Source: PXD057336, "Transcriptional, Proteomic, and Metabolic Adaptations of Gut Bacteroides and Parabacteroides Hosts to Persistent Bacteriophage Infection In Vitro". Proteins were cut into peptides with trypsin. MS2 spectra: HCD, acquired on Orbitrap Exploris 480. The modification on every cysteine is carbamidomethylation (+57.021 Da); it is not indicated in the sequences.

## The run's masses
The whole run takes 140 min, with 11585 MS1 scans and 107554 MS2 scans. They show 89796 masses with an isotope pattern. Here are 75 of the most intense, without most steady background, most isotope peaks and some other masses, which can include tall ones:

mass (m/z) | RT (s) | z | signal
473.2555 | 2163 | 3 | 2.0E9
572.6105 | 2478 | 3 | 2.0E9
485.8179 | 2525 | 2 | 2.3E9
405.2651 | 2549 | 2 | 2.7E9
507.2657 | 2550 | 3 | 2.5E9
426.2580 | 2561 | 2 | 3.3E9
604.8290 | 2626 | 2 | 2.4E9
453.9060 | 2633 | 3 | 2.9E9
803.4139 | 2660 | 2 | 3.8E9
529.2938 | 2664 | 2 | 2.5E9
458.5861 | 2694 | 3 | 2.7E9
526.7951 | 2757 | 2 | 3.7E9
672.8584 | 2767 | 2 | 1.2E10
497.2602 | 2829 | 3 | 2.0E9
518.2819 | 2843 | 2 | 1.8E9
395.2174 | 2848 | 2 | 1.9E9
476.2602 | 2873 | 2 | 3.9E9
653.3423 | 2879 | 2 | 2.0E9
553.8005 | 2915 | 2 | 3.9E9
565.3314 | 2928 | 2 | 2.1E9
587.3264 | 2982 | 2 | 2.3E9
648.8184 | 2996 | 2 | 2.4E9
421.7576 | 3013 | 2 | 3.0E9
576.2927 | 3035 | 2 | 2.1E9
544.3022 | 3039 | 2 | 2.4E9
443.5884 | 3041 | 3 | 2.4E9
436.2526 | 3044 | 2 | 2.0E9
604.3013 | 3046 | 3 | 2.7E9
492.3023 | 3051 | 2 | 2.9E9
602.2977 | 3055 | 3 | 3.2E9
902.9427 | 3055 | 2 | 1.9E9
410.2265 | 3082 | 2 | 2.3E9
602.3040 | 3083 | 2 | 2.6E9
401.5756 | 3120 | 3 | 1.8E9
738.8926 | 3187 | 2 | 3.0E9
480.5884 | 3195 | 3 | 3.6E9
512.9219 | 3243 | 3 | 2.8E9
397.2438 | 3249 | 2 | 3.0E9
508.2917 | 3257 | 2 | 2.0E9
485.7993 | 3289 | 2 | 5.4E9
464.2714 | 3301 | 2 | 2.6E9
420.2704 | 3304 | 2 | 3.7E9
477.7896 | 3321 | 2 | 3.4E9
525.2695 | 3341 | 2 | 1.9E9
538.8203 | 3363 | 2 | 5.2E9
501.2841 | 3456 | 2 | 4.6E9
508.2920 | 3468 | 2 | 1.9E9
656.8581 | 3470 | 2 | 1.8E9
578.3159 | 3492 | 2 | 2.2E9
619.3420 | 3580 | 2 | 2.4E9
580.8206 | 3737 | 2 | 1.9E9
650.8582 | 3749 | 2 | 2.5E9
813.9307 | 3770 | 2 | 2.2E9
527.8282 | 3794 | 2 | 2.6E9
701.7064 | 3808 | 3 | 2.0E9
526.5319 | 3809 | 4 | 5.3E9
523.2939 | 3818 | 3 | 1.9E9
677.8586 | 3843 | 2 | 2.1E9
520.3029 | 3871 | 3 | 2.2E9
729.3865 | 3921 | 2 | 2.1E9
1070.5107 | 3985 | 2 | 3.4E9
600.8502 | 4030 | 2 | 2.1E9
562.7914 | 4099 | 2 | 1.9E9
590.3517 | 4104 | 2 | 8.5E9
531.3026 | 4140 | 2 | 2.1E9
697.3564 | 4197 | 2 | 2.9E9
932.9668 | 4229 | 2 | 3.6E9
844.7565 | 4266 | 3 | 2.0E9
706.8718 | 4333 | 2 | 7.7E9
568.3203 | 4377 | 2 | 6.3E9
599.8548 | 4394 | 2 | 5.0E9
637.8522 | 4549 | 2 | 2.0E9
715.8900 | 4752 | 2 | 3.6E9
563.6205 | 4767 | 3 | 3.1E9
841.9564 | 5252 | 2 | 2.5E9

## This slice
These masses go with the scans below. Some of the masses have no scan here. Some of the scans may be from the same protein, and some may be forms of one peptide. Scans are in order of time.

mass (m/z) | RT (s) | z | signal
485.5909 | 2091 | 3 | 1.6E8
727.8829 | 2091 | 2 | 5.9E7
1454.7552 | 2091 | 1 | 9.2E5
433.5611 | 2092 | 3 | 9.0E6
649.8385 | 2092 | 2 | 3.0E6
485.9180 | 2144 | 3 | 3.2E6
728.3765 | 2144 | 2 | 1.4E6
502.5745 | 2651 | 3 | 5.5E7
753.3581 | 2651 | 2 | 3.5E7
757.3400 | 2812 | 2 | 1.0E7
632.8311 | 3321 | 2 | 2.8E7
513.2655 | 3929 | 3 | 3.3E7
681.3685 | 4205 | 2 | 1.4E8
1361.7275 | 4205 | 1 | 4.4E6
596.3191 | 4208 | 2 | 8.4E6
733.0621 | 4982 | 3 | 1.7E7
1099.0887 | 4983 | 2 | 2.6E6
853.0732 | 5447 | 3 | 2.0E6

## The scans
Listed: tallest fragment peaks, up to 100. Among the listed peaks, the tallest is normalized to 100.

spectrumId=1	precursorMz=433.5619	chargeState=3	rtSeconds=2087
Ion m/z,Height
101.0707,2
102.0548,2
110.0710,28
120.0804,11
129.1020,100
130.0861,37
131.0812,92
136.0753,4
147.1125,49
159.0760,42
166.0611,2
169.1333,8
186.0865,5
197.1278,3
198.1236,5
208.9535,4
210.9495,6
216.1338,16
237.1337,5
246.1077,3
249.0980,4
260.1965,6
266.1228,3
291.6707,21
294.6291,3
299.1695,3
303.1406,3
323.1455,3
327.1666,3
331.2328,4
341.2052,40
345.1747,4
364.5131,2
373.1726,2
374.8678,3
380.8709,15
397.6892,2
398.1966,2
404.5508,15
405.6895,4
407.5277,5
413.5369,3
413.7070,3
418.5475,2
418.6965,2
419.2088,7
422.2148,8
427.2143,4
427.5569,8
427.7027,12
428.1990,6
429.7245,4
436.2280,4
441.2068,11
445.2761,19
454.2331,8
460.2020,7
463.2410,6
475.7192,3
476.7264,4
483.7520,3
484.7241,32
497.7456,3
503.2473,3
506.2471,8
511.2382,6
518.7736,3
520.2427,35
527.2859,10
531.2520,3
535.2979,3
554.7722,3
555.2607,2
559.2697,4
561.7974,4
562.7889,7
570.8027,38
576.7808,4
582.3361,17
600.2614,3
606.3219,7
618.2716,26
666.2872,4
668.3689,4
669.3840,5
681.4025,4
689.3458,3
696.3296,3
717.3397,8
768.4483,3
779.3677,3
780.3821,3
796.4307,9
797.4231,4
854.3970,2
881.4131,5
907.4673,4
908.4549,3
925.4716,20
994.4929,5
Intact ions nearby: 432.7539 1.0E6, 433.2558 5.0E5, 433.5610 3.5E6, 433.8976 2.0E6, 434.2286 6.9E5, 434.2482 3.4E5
Peak annotations: 147.1125 is y1; 260.1965 is y2; 331.2328 is y3; 445.2761 is y4; 582.3361 is y5; 291.6707 is y5++; 681.4025 is y6; 341.2052 is y6++; 796.4307 is y7; 925.4716 is y8; 463.2410 is y8++; 527.2859 is y9++; 570.8027 is y10++; 380.8709 is y10+++; 606.3219 is y11++; 404.5508 is y11+++; 159.0760 is b2; 246.1077 is b3; 503.2473 is b5; 618.2716 is b6; 717.3397 is b7; 854.3970 is b8; 427.7027 is b8++; 484.7241 is b9++; 520.2427 is b10++; 576.7808 is b11++; 129.1020 is y1-H2O; 130.0861 is y1-NH3; 907.4673 is y8-H2O; 454.2331 is y8-H2O++; 518.7736 is y9-NH3++; 561.7974 is y10-H2O++; 600.2614 is b6-H2O; 418.6965 is b8-H2O++; 475.7192 is b9-H2O++; 511.2382 is b10-H2O++; 131.0812 is a2; 689.3458 is a7; 427.5569 is prec-H2O+++; 186.0865 is internal NA; 198.1236 is internal SK-H2O; 216.1338 is internal SK; 237.1337 is internal VH; 299.1695 is internal NAI; 323.1455 is internal HNA; 327.1666 is internal SKE-H2O; 345.1747 is internal SKE; 373.1726 is internal KED; 422.2148 is internal VHNA; 436.2280 is internal HNAI; 460.2020 is internal SKED; 102.0548 is Imm-E; 110.0710 is Imm-H
Interpretation: SASKEDVHNAIK
Match probability: 99%
Source protein: Phosphoribosylformylglycinamidine cyclo-ligase (DW712_10475, A0A414LB32, Bacteroides intestinalis)

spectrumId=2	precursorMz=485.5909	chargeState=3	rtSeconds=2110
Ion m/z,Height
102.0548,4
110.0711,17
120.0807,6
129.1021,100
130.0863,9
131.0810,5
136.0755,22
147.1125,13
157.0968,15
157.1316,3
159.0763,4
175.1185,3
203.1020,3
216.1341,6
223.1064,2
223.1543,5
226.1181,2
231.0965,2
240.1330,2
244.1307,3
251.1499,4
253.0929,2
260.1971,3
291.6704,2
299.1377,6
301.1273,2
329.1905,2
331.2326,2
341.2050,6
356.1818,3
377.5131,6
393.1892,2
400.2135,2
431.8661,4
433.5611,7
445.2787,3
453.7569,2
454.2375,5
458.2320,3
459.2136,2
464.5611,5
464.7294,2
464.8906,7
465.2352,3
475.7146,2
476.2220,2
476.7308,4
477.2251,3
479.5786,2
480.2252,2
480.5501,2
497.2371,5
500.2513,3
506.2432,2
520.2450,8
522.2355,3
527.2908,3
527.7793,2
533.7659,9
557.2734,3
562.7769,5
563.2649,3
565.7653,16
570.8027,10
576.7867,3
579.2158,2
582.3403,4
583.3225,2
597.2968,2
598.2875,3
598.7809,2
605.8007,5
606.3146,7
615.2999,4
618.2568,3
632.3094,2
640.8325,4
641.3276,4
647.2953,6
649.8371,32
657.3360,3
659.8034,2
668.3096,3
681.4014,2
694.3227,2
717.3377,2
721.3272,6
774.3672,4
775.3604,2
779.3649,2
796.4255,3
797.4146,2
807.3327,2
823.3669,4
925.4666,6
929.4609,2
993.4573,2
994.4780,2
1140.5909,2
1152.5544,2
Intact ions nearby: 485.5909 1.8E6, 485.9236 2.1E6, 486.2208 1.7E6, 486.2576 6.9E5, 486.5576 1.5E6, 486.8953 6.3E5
Relative to scan 1, this peptide measures about 156.09 Da heavier. The two peak together, so the shorter may have broken off the longer in the ion source. Recurring here: that scan's y5++, y6, y6++, y7, y8, y9++, y10++ and y11++. Moved by the same mass, divided by the ion's charge: scan 1's b6 to 774.3672 (b8 here), b9++ to 562.7769 (b11++ here), b10++ to 598.2875 (b12++ here).
Peak annotations: 147.1125 is y1; 260.1971 is y2; 331.2326 is y3; 445.2787 is y4; 582.3403 is y5; 291.6704 is y5++; 681.4014 is y6; 341.2050 is y6++; 796.4255 is y7; 925.4666 is y8; 527.2908 is y9++; 1140.5909 is y10; 570.8027 is y10++; 606.3146 is y11++; 649.8371 is y12++; 433.5611 is y12+++; 157.0968 is b2; 244.1307 is b3; 774.3672 is b8; 562.7769 is b11++; 598.2875 is b12++; 130.0863 is y1-NH3; 454.2375 is y8-H2O++; 640.8325 is y12-H2O++; 226.1181 is b3-H2O; 641.3276 is b7-H2O; 993.4573 is b10-NH3; 497.2371 is b10-NH3++; 129.1021 is a2; 216.1341 is a3; 479.5786 is prec-H2O+++; 131.0810 is internal SA-CO; 159.0763 is internal SA; 102.0548 is Imm-E; 110.0711 is Imm-H
Interpretation: GVSASKEDVHNAIK
Match probability: 99%
Source protein: Phosphoribosylformylglycinamidine cyclo-ligase (DW712_10475, A0A414LB32, Bacteroides intestinalis)
Probably mixed in: YYHDVEKEAM[+15.9949]R, 3+, precursor 486.22. Ions: 175.1185 is y1; 393.1892 is y3; 522.2355 is y4; 579.2158 is b4; 779.3649 is y6; 807.3327 is b6

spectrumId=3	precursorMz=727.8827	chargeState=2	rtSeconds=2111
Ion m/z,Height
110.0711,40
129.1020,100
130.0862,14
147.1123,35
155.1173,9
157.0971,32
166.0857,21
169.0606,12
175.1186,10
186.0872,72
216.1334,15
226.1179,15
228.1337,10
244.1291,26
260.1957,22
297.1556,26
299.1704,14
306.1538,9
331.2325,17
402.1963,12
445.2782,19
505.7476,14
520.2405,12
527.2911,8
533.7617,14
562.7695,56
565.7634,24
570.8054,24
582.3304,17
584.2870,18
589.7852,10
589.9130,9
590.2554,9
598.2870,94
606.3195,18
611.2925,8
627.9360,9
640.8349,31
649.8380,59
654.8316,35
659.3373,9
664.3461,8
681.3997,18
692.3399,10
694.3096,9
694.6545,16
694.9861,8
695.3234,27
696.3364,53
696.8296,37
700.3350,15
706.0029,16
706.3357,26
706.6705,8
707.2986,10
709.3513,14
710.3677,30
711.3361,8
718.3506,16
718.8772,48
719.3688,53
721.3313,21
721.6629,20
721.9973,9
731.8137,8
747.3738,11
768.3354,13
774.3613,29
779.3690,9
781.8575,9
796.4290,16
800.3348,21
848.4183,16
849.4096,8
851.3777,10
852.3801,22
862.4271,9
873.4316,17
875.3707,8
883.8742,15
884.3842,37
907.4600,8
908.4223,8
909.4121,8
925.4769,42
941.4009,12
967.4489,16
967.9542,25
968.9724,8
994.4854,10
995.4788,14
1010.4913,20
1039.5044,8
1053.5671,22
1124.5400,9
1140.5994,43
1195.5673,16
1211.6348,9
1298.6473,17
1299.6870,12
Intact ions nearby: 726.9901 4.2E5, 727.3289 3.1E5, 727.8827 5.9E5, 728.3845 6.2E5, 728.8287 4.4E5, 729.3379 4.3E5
The same neutral mass as scan 2, at another charge and at about the same time. The peaks in common include scan 2's y6, y7, y8, y9++, y10, y10++, y11++ and y12++.
Peak annotations: 147.1123 is y1; 260.1957 is y2; 331.2325 is y3; 445.2782 is y4; 582.3304 is y5; 681.3997 is y6; 796.4290 is y7; 925.4769 is y8; 1053.5671 is y9; 527.2911 is y9++; 1140.5994 is y10; 570.8054 is y10++; 1211.6348 is y11; 606.3195 is y11++; 1298.6473 is y12; 649.8380 is y12++; 157.0971 is b2; 244.1291 is b3; 402.1963 is b5; 659.3373 is b7; 774.3613 is b8; 873.4316 is b9; 1010.4913 is b10; 505.7476 is b10++; 1124.5400 is b11; 562.7695 is b11++; 1195.5673 is b12; 598.2870 is b12++; 654.8316 is b13++; 130.0862 is y1-NH3; 907.4600 is y8-H2O; 640.8349 is y12-H2O++; 226.1179 is b3-H2O; 297.1556 is b4-H2O; 589.7852 is b12-NH3++; 129.1020 is a2; 216.1334 is a3; 718.8772 is prec-H2O++; 719.3688 is prec-NH3++; 186.0872 is internal NA; 299.1704 is internal NAI; 110.0711 is Imm-H
Interpretation: GVSASKEDVHNAIK
Match probability: 99%
Source protein: Phosphoribosylformylglycinamidine cyclo-ligase (DW712_10475, A0A414LB32, Bacteroides intestinalis)

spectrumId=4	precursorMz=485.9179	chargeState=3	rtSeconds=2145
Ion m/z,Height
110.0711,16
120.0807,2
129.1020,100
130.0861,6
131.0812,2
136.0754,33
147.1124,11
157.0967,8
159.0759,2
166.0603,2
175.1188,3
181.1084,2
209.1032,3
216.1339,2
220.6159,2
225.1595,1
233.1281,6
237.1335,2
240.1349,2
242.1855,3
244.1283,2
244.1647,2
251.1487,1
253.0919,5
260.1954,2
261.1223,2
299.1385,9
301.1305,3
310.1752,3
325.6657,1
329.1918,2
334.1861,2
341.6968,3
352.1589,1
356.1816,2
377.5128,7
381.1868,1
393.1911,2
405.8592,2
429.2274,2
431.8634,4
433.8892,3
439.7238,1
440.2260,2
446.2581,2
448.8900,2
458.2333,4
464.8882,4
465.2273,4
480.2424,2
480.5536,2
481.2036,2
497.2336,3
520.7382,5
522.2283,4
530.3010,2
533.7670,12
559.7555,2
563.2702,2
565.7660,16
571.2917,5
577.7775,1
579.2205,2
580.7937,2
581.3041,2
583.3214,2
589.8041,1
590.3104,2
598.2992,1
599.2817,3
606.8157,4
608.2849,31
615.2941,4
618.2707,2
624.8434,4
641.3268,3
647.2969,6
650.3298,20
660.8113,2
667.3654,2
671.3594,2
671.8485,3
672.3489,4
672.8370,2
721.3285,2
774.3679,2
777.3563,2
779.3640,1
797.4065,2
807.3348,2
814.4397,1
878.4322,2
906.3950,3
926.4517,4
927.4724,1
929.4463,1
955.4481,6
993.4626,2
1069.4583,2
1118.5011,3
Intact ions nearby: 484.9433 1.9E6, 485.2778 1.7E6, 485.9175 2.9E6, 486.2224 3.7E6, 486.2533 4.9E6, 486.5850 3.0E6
Relative to scan 2, the neutral mass is about 0.98 Da heavier. Shared peaks include that scan's b2, b3, b8, y1 and y2. Shifted by that mass, divided by the ion's charge: scan 2's b11++ to 563.2702, y4 to 446.2581, y5 to 583.3214, y6++ to 341.6968, y7 to 797.4065.
Peak annotations: 147.1124 is y1; 260.1954 is y2; 446.2581 is y4; 583.3214 is y5; 341.6968 is y6++; 797.4065 is y7; 926.4517 is y8; 571.2917 is y10++; 606.8157 is y11++; 650.3298 is y12++; 433.8892 is y12+++; 157.0967 is b2; 244.1283 is b3; 530.3010 is b6; 774.3679 is b8; 563.2702 is b11++; 130.0861 is y1-NH3; 242.1855 is y2-H2O; 429.2274 is y4-NH3; 598.2992 is y11-NH3++; 641.3268 is b7-H2O; 993.4626 is b10-NH3; 497.2336 is b10-NH3++; 129.1020 is a2; 216.1339 is a3; 480.2424 is prec-NH3+++; 131.0812 is internal SA-CO; 159.0759 is internal SA; 237.1335 is internal VH; 253.0919 is internal HN[+0.9840]; 352.1589 is internal DVH; 481.2036 is internal EDVH; 110.0711 is Imm-H
Interpretation: GVSASKEDVHN[+0.9840]AIK
Match probability: 95%
Source protein: Phosphoribosylformylglycinamidine cyclo-ligase (DW712_10475, A0A414LB32, Bacteroides intestinalis)

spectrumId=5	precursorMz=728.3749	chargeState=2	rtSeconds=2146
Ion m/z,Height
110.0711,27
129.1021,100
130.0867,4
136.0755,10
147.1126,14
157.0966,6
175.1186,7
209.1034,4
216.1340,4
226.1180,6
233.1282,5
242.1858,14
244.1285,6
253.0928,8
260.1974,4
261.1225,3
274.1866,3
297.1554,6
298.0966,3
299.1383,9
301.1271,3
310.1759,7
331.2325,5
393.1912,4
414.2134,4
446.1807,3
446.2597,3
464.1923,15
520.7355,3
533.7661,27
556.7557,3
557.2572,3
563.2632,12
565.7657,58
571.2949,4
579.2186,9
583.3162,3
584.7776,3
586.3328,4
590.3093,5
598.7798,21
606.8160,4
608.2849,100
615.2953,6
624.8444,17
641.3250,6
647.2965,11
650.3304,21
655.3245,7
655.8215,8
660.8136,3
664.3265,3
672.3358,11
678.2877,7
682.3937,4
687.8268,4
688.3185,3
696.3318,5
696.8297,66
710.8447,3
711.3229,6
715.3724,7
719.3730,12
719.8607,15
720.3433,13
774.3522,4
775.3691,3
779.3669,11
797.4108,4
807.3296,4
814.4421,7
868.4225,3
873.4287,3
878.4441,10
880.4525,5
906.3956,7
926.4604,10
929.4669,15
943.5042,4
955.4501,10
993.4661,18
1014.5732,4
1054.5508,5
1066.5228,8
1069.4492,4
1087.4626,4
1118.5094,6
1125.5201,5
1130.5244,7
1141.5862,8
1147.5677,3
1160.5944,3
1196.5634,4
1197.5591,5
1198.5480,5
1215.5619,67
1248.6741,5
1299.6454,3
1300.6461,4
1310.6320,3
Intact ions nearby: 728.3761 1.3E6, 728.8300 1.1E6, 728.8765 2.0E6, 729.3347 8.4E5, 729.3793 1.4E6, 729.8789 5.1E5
The same neutral mass as scan 4, at another charge and at about the same time. The peaks in common include scan 4's y2, y4, y5, y7, y8, y10++, y11++ and y12++.
Peak annotations: 147.1126 is y1; 260.1974 is y2; 331.2325 is y3; 446.2597 is y4; 583.3162 is y5; 682.3937 is y6; 797.4108 is y7; 926.4604 is y8; 1054.5508 is y9; 1141.5862 is y10; 571.2949 is y10++; 606.8160 is y11++; 1299.6454 is y12; 650.3304 is y12++; 157.0966 is b2; 244.1285 is b3; 774.3522 is b8; 873.4287 is b9; 1125.5201 is b11; 563.2632 is b11++; 1196.5634 is b12; 598.7798 is b12++; 655.3245 is b13++; 130.0867 is y1-NH3; 242.1858 is y2-H2O; 226.1180 is b3-H2O; 297.1554 is b4-H2O; 641.3250 is b7-H2O; 993.4661 is b10-NH3; 129.1021 is a2; 216.1340 is a3; 719.3730 is prec-H2O++; 719.8607 is prec-NH3++; 110.0711 is Imm-H; 655.8215 is b13++ isotope; 1197.5591 is b12 isotope; 1300.6461 is y12 isotope
Interpretation: GVSASKEDVHN[+0.9840]AIK
Match probability: 99%
Source protein: Phosphoribosylformylglycinamidine cyclo-ligase (DW712_10475, A0A414LB32, Bacteroides intestinalis)

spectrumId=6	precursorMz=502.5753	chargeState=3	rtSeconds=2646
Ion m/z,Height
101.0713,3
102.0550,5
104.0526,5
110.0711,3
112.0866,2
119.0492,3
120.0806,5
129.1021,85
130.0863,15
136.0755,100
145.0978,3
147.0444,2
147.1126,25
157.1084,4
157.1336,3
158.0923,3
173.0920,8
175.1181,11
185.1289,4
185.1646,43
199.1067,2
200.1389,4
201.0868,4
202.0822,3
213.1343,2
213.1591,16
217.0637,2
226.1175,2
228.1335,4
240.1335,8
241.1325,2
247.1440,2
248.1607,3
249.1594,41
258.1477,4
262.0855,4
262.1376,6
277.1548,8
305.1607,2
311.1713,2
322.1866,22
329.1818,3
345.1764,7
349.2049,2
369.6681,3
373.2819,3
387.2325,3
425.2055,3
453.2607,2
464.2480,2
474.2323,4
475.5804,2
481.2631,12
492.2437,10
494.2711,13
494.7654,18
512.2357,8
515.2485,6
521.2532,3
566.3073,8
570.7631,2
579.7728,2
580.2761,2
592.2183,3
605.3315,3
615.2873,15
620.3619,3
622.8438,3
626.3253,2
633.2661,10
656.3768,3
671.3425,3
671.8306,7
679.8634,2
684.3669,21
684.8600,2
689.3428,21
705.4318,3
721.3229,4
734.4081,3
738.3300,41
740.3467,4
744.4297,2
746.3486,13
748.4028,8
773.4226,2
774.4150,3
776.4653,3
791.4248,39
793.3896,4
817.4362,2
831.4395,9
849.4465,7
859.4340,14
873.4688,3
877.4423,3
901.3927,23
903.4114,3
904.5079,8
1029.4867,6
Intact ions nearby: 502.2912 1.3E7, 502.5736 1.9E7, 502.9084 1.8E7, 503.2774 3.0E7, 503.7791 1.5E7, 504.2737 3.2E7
Peak annotations: 147.1126 is y1; 262.1376 is y2; 425.2055 is y3; 512.2357 is y4; 738.3300 is y6; 369.6681 is y6++; 901.3927 is y7; 1029.4867 is y8; 515.2485 is y8++; 579.7728 is y9++; 615.2873 is y10++; 671.8306 is y11++; 277.1548 is b2; 605.3315 is b5; 129.1021 is y1-H2O; 130.0863 is y1-NH3; 570.7631 is y9-H2O++; 249.1594 is a2; 311.1713 is internal AEK-H2O; 329.1818 is internal AEK; 492.2437 is internal AEKY; 102.0550 is Imm-E; 136.0755 is Imm-Y; 580.2761 is y9++ isotope
Interpretation: YLAEKYPESYDK
Match probability: 99%
Source protein: Phosphoribosylformylglycinamidine cyclo-ligase (DW712_10475, A0A414LB32, Bacteroides intestinalis)
Probably mixed in: VLGNGTLTTK, 2+, precursor 502.29. Ions: 213.1591 is b2; 248.1607 is y2; 620.3619 is y6; 734.4081 is y7; 791.4248 is y8; 904.5079 is y9

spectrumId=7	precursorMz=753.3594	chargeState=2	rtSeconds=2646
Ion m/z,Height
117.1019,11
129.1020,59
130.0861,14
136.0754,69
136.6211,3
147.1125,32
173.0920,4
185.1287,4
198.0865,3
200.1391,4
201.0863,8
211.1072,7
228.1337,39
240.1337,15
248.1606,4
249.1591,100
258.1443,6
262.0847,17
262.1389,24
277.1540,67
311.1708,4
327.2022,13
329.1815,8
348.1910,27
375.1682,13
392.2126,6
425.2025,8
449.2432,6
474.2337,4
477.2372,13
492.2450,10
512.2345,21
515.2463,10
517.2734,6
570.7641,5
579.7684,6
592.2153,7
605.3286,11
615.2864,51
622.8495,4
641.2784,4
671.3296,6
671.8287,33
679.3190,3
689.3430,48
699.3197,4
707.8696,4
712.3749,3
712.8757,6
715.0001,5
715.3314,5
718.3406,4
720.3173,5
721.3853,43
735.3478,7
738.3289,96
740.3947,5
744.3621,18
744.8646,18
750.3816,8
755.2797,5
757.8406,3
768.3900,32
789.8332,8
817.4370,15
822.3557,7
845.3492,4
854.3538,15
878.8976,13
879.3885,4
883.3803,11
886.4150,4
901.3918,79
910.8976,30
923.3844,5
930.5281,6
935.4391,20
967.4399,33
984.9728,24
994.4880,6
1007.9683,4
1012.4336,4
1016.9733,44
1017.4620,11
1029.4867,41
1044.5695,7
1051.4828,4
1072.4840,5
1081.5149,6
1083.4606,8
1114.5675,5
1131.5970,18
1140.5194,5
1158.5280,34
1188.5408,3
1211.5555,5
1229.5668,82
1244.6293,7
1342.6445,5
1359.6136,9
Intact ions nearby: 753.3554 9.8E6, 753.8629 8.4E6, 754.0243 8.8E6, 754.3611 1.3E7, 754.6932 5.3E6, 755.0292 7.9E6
Same neutral mass as scan 6, at another charge and at about the same time. The peaks in common include that scan's y4, y6, y7, y8, y8++, y9++, y10++ and y11++.
Peak annotations: 147.1125 is y1; 262.1389 is y2; 425.2025 is y3; 512.2345 is y4; 641.2784 is y5; 738.3289 is y6; 901.3918 is y7; 1029.4867 is y8; 515.2463 is y8++; 1158.5280 is y9; 579.7684 is y9++; 1229.5668 is y10; 615.2864 is y10++; 1342.6445 is y11; 671.8287 is y11++; 277.1540 is b2; 348.1910 is b3; 477.2372 is b4; 605.3286 is b5; 768.3900 is b6; 994.4880 is b8; 1081.5149 is b9; 1359.6136 is b11; 129.1020 is y1-H2O; 130.0861 is y1-NH3; 720.3173 is y6-H2O; 883.3803 is y7-H2O; 1140.5194 is y9-H2O; 570.7641 is y9-H2O++; 1211.5555 is y10-H2O; 750.3816 is b6-H2O; 249.1591 is a2; 740.3947 is a6; 744.3621 is prec-H2O++; 173.0920 is internal AE-CO; 185.1287 is internal LA; 201.0863 is internal AE; 240.1337 is internal EK-H2O; 258.1443 is internal EK; 311.1708 is internal AEK-H2O; 329.1815 is internal AEK; 492.2450 is internal AEKY; 136.0754 is Imm-Y; 744.8646 is prec-H2O++ isotope
Interpretation: YLAEKYPESYDK
Match probability: 99%
Source protein: Phosphoribosylformylglycinamidine cyclo-ligase (DW712_10475, A0A414LB32, Bacteroides intestinalis)
Probably mixed in: M[+15.9949]NLSNLKPAEGSTK, 2+, precursor 753.38. Ions: 248.1606 is y2; 262.0847 is b2; 375.1682 is b3; 392.2126 is y4; 689.3430 is y7; 817.4370 is y8; 930.5281 is y9; 1044.5695 is y10; 1131.5970 is y11

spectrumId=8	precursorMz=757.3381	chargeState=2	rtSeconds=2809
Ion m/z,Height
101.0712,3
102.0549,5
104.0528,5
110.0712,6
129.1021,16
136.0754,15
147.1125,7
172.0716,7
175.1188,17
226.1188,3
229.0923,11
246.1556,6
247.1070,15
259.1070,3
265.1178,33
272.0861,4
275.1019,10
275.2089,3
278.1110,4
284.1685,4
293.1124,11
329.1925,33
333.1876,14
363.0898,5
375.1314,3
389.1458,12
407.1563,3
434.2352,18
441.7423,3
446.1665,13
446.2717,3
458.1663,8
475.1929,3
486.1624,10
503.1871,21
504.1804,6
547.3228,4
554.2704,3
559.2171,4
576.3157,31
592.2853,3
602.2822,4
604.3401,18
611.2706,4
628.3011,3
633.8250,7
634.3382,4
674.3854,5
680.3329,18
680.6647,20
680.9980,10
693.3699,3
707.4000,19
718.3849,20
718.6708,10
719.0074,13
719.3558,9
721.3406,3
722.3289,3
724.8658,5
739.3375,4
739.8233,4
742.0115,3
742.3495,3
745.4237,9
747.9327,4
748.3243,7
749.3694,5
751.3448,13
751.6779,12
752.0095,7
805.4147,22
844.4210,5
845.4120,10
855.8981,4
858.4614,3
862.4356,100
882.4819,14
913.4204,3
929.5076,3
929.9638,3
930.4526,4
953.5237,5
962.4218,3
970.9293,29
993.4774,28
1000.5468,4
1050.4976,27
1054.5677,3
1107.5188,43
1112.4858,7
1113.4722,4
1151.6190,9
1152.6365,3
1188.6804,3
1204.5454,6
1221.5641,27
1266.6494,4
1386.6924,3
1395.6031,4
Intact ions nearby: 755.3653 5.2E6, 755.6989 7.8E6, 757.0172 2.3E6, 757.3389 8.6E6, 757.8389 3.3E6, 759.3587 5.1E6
Peak annotations: 175.1188 is y1; 246.1556 is y2; 333.1876 is y3; 434.2352 is y4; 547.3228 is y5; 604.3401 is y6; 718.3849 is y7; 805.4147 is y8; 862.4356 is y9; 993.4774 is y10; 1050.4976 is y11; 1107.5188 is y12; 1221.5641 is y13; 293.1124 is b2; 407.1563 is b3; 844.4210 is y9-H2O; 845.4120 is y9-NH3; 1204.5454 is y13-NH3; 602.2822 is y13-H2O++; 275.1019 is b2-H2O; 389.1458 is b3-H2O; 446.1665 is b4-H2O; 503.1871 is b5-H2O; 102.0549 is a1; 265.1178 is a2; 172.0716 is internal NG; 229.0923 is internal NGG; 278.1110 is internal YN; 104.0528 is Imm-M; 136.0754 is Imm-Y
Interpretation: EYNGGMGSNGLTSAR
Match probability: 99%
Source protein: Phosphoribosylformylglycinamidine cyclo-ligase (DW712_10475, A0A414LB32, Bacteroides intestinalis)
Probably mixed in: KEQEAADALNNAIK, 2+, precursor 757.89. Ions: 147.1125 is y1; 858.4614 is y8; 929.5076 is y9; 1000.5468 is y10; 1386.6924 is y13

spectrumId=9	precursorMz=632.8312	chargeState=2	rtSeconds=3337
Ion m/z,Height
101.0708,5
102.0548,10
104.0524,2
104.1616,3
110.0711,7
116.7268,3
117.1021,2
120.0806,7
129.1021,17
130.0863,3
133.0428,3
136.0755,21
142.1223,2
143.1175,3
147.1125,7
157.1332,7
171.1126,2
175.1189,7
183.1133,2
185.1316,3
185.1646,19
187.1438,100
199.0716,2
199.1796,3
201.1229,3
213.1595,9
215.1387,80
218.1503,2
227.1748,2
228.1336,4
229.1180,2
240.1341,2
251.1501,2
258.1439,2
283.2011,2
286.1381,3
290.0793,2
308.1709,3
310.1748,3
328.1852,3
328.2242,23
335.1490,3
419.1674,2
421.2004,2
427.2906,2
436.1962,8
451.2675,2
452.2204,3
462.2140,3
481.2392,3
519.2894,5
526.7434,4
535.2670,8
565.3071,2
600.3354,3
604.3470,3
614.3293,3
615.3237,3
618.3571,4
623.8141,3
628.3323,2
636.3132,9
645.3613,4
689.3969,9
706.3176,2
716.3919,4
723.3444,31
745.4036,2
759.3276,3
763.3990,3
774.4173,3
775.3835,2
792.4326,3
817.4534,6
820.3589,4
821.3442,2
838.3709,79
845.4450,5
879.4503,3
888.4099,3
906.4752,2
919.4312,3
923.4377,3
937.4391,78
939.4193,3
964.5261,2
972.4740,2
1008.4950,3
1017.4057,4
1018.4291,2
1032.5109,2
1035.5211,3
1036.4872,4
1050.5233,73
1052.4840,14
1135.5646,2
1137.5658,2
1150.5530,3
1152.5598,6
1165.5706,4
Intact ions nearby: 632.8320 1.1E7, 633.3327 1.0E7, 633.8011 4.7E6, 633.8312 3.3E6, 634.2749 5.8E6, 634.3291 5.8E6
Peak annotations: 175.1189 is y1; 335.1490 is y2; 436.1962 is y3; 535.2670 is y4; 636.3132 is y5; 723.3444 is y6; 838.3709 is y7; 937.4391 is y8; 1050.5233 is y9; 215.1387 is b2; 328.2242 is b3; 427.2906 is b4; 419.1674 is y3-NH3; 706.3176 is y6-NH3; 820.3589 is y7-H2O; 821.3442 is y7-NH3; 919.4312 is y8-H2O; 1032.5109 is y9-H2O; 187.1438 is a2; 183.1133 is internal TV-H2O; 185.1646 is internal IV-CO; 199.1796 is internal II-CO; 201.1229 is internal TV; 213.1595 is internal IV; 227.1748 is internal II; 328.1852 is internal IVD; 133.0428 is Imm-C(cam)
Interpretation: TIIVDSTVTCR
Match probability: 99%
Source protein: Phosphoribosylformylglycinamidine cyclo-ligase (DW712_10475, A0A414LB32, Bacteroides intestinalis)

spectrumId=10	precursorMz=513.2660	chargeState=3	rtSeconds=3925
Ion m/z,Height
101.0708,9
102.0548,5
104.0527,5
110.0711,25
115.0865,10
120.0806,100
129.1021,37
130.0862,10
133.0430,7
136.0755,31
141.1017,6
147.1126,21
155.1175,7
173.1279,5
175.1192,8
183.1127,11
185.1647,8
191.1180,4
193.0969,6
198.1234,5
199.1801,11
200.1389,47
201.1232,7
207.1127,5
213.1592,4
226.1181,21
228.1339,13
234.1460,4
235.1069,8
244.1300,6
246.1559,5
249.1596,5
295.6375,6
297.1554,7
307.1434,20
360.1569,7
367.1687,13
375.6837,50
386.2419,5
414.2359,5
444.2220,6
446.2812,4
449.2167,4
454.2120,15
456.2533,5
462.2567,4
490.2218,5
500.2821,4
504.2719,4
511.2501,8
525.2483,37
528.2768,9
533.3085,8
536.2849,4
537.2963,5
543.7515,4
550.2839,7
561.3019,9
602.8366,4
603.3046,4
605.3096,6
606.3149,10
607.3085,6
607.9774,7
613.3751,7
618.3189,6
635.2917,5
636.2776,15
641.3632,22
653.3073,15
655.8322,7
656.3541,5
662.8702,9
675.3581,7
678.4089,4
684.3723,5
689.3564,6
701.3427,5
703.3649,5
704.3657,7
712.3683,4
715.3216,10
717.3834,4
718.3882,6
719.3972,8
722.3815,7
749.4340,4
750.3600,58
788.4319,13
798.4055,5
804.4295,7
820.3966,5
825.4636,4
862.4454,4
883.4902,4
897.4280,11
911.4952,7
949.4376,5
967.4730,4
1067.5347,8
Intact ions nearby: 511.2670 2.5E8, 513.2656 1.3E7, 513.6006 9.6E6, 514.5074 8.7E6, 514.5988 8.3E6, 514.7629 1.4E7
Peak annotations: 147.1126 is y1; 307.1434 is y2; 454.2120 is y3; 525.2483 is y4; 653.3073 is y5; 750.3600 is y6; 375.6837 is y6++; 897.4280 is y7; 449.2167 is y7++; 1067.5347 is y9; 655.8322 is y11++; 712.3683 is y12++; 228.1339 is b2; 528.2768 is b5; 641.3632 is b6; 788.4319 is b7; 129.1021 is y1-H2O; 130.0862 is y1-NH3; 636.2776 is y5-NH3; 367.1687 is y6-NH3++; 703.3649 is y12-H2O++; 511.2501 is b5-NH3; 200.1389 is a2; 500.2821 is a5; 198.1234 is internal PQ-CO; 226.1181 is internal PQ; 244.1300 is internal DK; 297.1554 is internal PQA; 414.2359 is internal IDKG; 444.2220 is internal FPQA; 101.0708 is Imm-Q; 120.0806 is Imm-F; 133.0430 is Imm-C(cam)
Interpretation: NIDKGIFPQAFCK
Match probability: 99%
Source protein: Phosphoribosylformylglycinamidine cyclo-ligase (DW712_10475, A0A414LB32, Bacteroides intestinalis)

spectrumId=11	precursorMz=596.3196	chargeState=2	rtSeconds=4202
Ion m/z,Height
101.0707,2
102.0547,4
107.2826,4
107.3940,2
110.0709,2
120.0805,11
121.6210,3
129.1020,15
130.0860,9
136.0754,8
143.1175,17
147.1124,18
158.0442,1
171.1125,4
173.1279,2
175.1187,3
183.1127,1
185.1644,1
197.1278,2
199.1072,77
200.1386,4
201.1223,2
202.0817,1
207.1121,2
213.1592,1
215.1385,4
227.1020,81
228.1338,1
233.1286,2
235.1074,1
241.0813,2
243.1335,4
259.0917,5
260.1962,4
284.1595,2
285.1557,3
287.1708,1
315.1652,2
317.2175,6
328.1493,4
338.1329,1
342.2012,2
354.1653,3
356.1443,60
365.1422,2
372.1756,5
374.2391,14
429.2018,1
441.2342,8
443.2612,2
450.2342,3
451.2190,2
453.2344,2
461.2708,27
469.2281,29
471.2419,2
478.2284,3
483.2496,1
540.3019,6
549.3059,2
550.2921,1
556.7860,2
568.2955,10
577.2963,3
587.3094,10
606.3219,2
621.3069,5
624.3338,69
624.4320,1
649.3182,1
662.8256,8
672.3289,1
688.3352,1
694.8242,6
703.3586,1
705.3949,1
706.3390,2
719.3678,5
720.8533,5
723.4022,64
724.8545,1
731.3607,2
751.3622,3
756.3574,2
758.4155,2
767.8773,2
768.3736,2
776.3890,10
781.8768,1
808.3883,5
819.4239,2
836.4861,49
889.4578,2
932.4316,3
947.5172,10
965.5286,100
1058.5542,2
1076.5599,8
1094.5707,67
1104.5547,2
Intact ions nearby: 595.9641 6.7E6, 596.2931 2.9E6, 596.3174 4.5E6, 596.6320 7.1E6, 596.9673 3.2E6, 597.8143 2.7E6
Peak annotations: 147.1124 is y1; 260.1962 is y2; 317.2175 is y3; 374.2391 is y4; 461.2708 is y5; 624.3338 is y6; 723.4022 is y7; 836.4861 is y8; 965.5286 is y9; 1094.5707 is y10; 227.1020 is b2; 356.1443 is b3; 469.2281 is b4; 568.2955 is b5; 731.3607 is b6; 932.4316 is b9; 129.1020 is y1-H2O; 130.0860 is y1-NH3; 443.2612 is y5-H2O; 606.3219 is y6-H2O; 705.3949 is y7-H2O; 947.5172 is y9-H2O; 1076.5599 is y10-H2O; 338.1329 is b3-H2O; 451.2190 is b4-H2O; 199.1072 is a2; 328.1493 is a3; 441.2342 is a4; 540.3019 is a5; 587.3094 is prec-H2O++; 143.1175 is internal GL-CO; 171.1125 is internal GL; 185.1644 is internal LV-CO; 202.0817 is internal SGG; 213.1592 is internal LV; 215.1385 is internal EL-CO; 228.1338 is internal GGL; 241.0813 is internal EE-H2O; 243.1335 is internal EL; 259.0917 is internal EE; 315.1652 is internal SGGL; 342.2012 is internal ELV; 354.1653 is internal EEL-H2O; 365.1422 is internal YSGG; 372.1756 is internal EEL; 471.2419 is internal EELV; 102.0547 is Imm-E; 136.0754 is Imm-Y
Interpretation: PEELVYSGGLK
Match probability: 99%
Source protein: Phosphoribosylformylglycinamidine cyclo-ligase (DW712_10475, A0A414LB32, Bacteroides intestinalis)

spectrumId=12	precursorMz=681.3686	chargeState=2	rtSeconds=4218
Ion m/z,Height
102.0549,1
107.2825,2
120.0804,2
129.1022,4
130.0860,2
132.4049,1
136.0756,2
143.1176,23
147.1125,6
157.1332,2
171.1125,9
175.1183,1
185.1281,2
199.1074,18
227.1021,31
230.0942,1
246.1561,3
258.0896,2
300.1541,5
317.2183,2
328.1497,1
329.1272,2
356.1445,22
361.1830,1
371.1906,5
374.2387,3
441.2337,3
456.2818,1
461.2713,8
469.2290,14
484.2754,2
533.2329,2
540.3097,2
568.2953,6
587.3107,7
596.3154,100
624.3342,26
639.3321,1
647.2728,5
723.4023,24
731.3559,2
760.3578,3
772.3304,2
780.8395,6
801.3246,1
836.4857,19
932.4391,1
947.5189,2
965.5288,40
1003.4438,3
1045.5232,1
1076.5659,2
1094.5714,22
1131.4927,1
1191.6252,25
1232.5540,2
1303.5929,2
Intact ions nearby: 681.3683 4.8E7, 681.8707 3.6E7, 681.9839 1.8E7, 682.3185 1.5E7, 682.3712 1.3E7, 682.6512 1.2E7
Relative to scan 11, this peptide measures about 170.10 Da heavier. The peaks in common include that scan's y3, y4, y5, y6, y7, y8, y9 and y10. Shifted by that mass: that scan's b4 to 639.3321 (b6 here).
Peak annotations: 147.1125 is y1; 317.2183 is y3; 374.2387 is y4; 461.2713 is y5; 624.3342 is y6; 723.4023 is y7; 836.4857 is y8; 965.5288 is y9; 1094.5714 is y10; 1191.6252 is y11; 596.3154 is y11++; 171.1125 is b2; 639.3321 is b6; 1045.5232 is b10; 129.1022 is y1-H2O; 130.0860 is y1-NH3; 947.5189 is y9-H2O; 1076.5659 is y10-H2O; 587.3107 is y11-H2O++; 143.1176 is a2; 199.1074 is internal PE-CO; 227.1021 is internal PE; 356.1445 is internal PEE; 469.2290 is internal PEEL; 568.2953 is internal PEELV; 731.3559 is internal PEELVY; 102.0549 is Imm-E; 136.0756 is Imm-Y
Interpretation: AVPEELVYSGGLK
Match probability: 99%
Source protein: Phosphoribosylformylglycinamidine cyclo-ligase (DW712_10475, A0A414LB32, Bacteroides intestinalis)
Probably mixed in: ADIALPCATQNELNGDDAR, 3+, precursor 681.98. Ions: 175.1183 is y1; 246.1561 is y2; 300.1541 is b3; 361.1830 is y3; 371.1906 is b4; 484.2754 is b5; 533.2329 is y5; 647.2728 is y6; 760.3578 is y7; 1003.4438 is y9; 1232.5540 is y11; 1303.5929 is y12

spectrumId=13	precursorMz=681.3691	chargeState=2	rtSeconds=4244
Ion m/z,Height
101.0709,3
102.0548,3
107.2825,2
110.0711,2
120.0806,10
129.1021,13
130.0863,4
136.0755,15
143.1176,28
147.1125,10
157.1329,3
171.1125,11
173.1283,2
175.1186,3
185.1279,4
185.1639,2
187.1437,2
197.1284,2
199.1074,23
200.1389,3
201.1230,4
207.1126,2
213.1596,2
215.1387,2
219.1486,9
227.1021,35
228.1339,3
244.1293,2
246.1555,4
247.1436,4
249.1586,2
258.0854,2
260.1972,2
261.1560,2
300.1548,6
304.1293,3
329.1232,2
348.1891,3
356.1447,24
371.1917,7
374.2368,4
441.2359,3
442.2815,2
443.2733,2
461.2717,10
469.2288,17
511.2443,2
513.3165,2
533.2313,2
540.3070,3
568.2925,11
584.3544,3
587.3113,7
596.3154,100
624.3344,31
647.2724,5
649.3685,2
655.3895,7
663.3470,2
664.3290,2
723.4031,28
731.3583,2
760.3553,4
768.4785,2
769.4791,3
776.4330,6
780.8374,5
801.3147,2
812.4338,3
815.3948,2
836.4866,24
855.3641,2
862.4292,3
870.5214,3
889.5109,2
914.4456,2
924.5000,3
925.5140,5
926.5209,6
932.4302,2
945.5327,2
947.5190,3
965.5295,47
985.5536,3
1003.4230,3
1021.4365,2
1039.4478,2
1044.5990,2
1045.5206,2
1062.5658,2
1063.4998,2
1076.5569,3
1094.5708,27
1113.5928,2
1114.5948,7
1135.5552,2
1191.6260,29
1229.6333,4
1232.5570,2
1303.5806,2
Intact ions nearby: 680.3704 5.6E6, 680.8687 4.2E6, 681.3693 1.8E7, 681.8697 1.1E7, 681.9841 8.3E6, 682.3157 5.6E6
Same precursor as scan 12 and at about the same time. Shared peaks include scan 12's y5, y6, y7, y8, y9, y10, y11 and y11++.
Peak annotations: 147.1125 is y1; 260.1972 is y2; 374.2368 is y4; 461.2717 is y5; 624.3344 is y6; 723.4031 is y7; 836.4866 is y8; 965.5295 is y9; 1094.5708 is y10; 1191.6260 is y11; 596.3154 is y11++; 171.1125 is b2; 1045.5206 is b10; 129.1021 is y1-H2O; 130.0863 is y1-NH3; 947.5190 is y9-H2O; 1076.5569 is y10-H2O; 587.3113 is y11-H2O++; 143.1176 is a2; 185.1639 is internal LV-CO; 197.1284 is internal VP; 199.1074 is internal PE-CO; 213.1596 is internal LV; 227.1021 is internal PE; 228.1339 is internal GGL; 356.1447 is internal PEE; 469.2288 is internal PEEL; 731.3583 is internal PEELVY; 102.0548 is Imm-E; 136.0755 is Imm-Y
Interpretation: AVPEELVYSGGLK
Match probability: 99%
Source protein: Phosphoribosylformylglycinamidine cyclo-ligase (DW712_10475, A0A414LB32, Bacteroides intestinalis)
Probably mixed in: ADIALPCATQNELNGDDAR, 3+, precursor 681.98. Ions: 175.1186 is y1; 246.1555 is y2; 300.1548 is b3; 371.1917 is b4; 533.2313 is y5; 647.2724 is y6; 760.3553 is y7; 1232.5570 is y11; 1303.5806 is y12

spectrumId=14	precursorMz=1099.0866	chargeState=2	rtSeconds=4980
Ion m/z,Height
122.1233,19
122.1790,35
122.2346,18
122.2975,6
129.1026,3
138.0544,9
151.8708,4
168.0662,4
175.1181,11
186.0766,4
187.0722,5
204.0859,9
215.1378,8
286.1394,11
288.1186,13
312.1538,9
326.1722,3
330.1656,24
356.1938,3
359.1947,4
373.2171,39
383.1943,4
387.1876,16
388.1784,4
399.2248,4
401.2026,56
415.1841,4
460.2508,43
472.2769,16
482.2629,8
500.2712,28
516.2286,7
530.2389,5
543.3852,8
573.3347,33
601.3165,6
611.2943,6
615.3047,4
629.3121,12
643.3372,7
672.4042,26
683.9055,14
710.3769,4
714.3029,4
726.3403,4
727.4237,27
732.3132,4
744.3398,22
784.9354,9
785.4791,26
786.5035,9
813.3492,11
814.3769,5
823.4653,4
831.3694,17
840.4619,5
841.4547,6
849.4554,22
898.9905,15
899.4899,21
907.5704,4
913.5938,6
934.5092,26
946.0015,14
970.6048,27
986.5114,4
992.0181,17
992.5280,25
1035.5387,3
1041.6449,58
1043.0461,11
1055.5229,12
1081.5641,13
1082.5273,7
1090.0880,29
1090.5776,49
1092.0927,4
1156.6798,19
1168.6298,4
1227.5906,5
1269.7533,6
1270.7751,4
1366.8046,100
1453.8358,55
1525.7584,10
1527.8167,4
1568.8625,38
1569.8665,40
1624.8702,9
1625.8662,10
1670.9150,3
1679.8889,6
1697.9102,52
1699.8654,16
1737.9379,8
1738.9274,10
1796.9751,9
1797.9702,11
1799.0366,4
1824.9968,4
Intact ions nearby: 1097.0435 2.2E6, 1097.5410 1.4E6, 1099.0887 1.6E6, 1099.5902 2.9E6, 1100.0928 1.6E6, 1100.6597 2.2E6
Peak annotations: 175.1181 is y1; 373.2171 is y3; 460.2508 is y4; 573.3347 is y5; 672.4042 is y6; 785.4791 is y7; 970.6048 is y9; 1041.6449 is y10; 1269.7533 is y12; 1366.8046 is y13; 683.9055 is y13++; 1453.8358 is y14; 727.4237 is y14++; 1568.8625 is y15; 784.9354 is y15++; 1697.9102 is y16; 849.4554 is y16++; 1796.9751 is y17; 898.9905 is y17++; 934.5092 is y18++; 992.0181 is y19++; 215.1378 is b2; 330.1656 is b3; 401.2026 is b4; 500.2712 is b5; 629.3121 is b6; 744.3398 is b7; 831.3694 is b8; 1525.7584 is b15; 1737.9379 is b17; 356.1938 is y3-NH3; 1679.8889 is y16-H2O; 312.1538 is b3-H2O; 383.1943 is b4-H2O; 482.2629 is b5-H2O; 472.2769 is a5; 601.3165 is a6; 1090.0880 is prec-H2O++; 1090.5776 is prec-NH3++; 187.0722 is internal DA; 286.1394 is internal DAV; 288.1186 is internal TDA; 326.1722 is internal PLD; 387.1876 is internal TDAV; 399.2248 is internal LSPT; 415.1841 is internal DAVE; 899.4899 is y17++ isotope; 992.5280 is y19++ isotope; 1569.8665 is y15 isotope; 1738.9274 is b17 isotope; 1797.9702 is y17 isotope
Interpretation: LTDAVEDSPLDAGKLVLSPTR
Match probability: 99%
Source protein: Phosphoribosylformylglycinamidine cyclo-ligase (DW712_10475, A0A414LB32, Bacteroides intestinalis)

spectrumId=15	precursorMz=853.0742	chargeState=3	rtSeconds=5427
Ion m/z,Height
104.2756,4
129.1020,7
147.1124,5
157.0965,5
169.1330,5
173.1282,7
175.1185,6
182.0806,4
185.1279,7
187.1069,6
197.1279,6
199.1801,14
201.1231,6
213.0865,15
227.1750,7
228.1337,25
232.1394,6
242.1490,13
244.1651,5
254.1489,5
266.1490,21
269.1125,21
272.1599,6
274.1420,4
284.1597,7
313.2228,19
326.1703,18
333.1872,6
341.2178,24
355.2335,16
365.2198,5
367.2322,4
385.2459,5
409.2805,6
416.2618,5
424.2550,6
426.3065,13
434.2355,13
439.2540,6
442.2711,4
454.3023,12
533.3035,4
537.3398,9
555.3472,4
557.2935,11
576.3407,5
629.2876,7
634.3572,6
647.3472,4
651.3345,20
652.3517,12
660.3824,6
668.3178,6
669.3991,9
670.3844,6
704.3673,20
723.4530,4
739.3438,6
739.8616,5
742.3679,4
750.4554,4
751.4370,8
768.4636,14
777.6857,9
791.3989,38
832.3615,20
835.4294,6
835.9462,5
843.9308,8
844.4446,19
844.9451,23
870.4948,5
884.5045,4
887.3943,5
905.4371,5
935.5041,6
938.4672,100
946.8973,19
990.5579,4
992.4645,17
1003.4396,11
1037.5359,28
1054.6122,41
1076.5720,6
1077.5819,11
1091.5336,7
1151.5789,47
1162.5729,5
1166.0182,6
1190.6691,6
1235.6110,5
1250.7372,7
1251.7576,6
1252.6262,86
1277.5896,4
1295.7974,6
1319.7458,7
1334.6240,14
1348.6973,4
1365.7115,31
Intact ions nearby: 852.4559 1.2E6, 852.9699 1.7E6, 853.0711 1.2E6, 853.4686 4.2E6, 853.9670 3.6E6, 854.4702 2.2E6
Peak annotations: 147.1124 is y1; 887.3943 is y9; 832.3615 is y15++; 946.8973 is y18++; 1003.4396 is y19++; 1166.0182 is y22++; 777.6857 is y22+++; 227.1750 is b2; 439.2540 is b4; 129.1020 is y1-H2O; 199.1801 is a2
Interpretation: IIPDILGGDPEYCNIMHADGAGTK
Match probability: 90%
Source protein: Phosphoribosylformylglycinamidine cyclo-ligase (DW712_10475, A0A414LB32, Bacteroides intestinalis)
Probably mixed in: VGALLTNVFSGNVTTGR, 2+, precursor 853.47. Ions: 157.0965 is b2; 175.1185 is y1; 228.1337 is b3; 232.1394 is y2; 333.1872 is y3; 341.2178 is b4; 434.2355 is y4; 454.3023 is b5; 533.3035 is y5; 555.3472 is b6; 647.3472 is y6; 704.3673 is y7; 768.4636 is b8; 791.3989 is y8; 938.4672 is y9; 1037.5359 is y10; 1151.5789 is y11; 1252.6262 is y12; 1365.7115 is y13

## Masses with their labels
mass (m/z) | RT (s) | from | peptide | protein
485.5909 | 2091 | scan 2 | GVSASKEDVHNAIK | Phosphoribosylformylglycinamidine cyclo-ligase (A0A414LB32)
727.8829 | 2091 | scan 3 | GVSASKEDVHNAIK | Phosphoribosylformylglycinamidine cyclo-ligase (A0A414LB32)
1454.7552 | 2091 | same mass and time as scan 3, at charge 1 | GVSASKEDVHNAIK | Phosphoribosylformylglycinamidine cyclo-ligase (A0A414LB32)
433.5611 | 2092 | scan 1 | SASKEDVHNAIK | Phosphoribosylformylglycinamidine cyclo-ligase (A0A414LB32)
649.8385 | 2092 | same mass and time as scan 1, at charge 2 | SASKEDVHNAIK | Phosphoribosylformylglycinamidine cyclo-ligase (A0A414LB32)
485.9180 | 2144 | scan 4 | GVSASKEDVHN[+0.9840]AIK | Phosphoribosylformylglycinamidine cyclo-ligase (A0A414LB32)
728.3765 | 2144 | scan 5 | GVSASKEDVHN[+0.9840]AIK | Phosphoribosylformylglycinamidine cyclo-ligase (A0A414LB32)
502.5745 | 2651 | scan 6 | YLAEKYPESYDK | Phosphoribosylformylglycinamidine cyclo-ligase (A0A414LB32)
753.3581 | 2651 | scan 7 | YLAEKYPESYDK | Phosphoribosylformylglycinamidine cyclo-ligase (A0A414LB32)
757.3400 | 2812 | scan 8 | EYNGGMGSNGLTSAR | Phosphoribosylformylglycinamidine cyclo-ligase (A0A414LB32)
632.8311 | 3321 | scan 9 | TIIVDSTVTCR | Phosphoribosylformylglycinamidine cyclo-ligase (A0A414LB32)
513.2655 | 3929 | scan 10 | NIDKGIFPQAFCK | Phosphoribosylformylglycinamidine cyclo-ligase (A0A414LB32)
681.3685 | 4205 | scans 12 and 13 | AVPEELVYSGGLK | Phosphoribosylformylglycinamidine cyclo-ligase (A0A414LB32)
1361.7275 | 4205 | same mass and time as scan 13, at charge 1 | AVPEELVYSGGLK | Phosphoribosylformylglycinamidine cyclo-ligase (A0A414LB32)
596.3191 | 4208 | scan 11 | PEELVYSGGLK | Phosphoribosylformylglycinamidine cyclo-ligase (A0A414LB32)
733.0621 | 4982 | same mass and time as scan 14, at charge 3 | LTDAVEDSPLDAGKLVLSPTR | Phosphoribosylformylglycinamidine cyclo-ligase (A0A414LB32)
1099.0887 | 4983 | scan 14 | LTDAVEDSPLDAGKLVLSPTR | Phosphoribosylformylglycinamidine cyclo-ligase (A0A414LB32)
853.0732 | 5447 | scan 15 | IIPDILGGDPEYCNIMHADGAGTK | Phosphoribosylformylglycinamidine cyclo-ligase (A0A414LB32)

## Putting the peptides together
- Scans 1, 2, 3, 4, 5, 6, 7, 8, 9, 10, 11, 12, 13, 14 and 15: 10 peptides of Phosphoribosylformylglycinamidine cyclo-ligase (DW712_10475, A0A414LB32, Bacteroides intestinalis). These scans cover residues 10-60, 156-166, 198-212 and 219-264 of its 389 residues.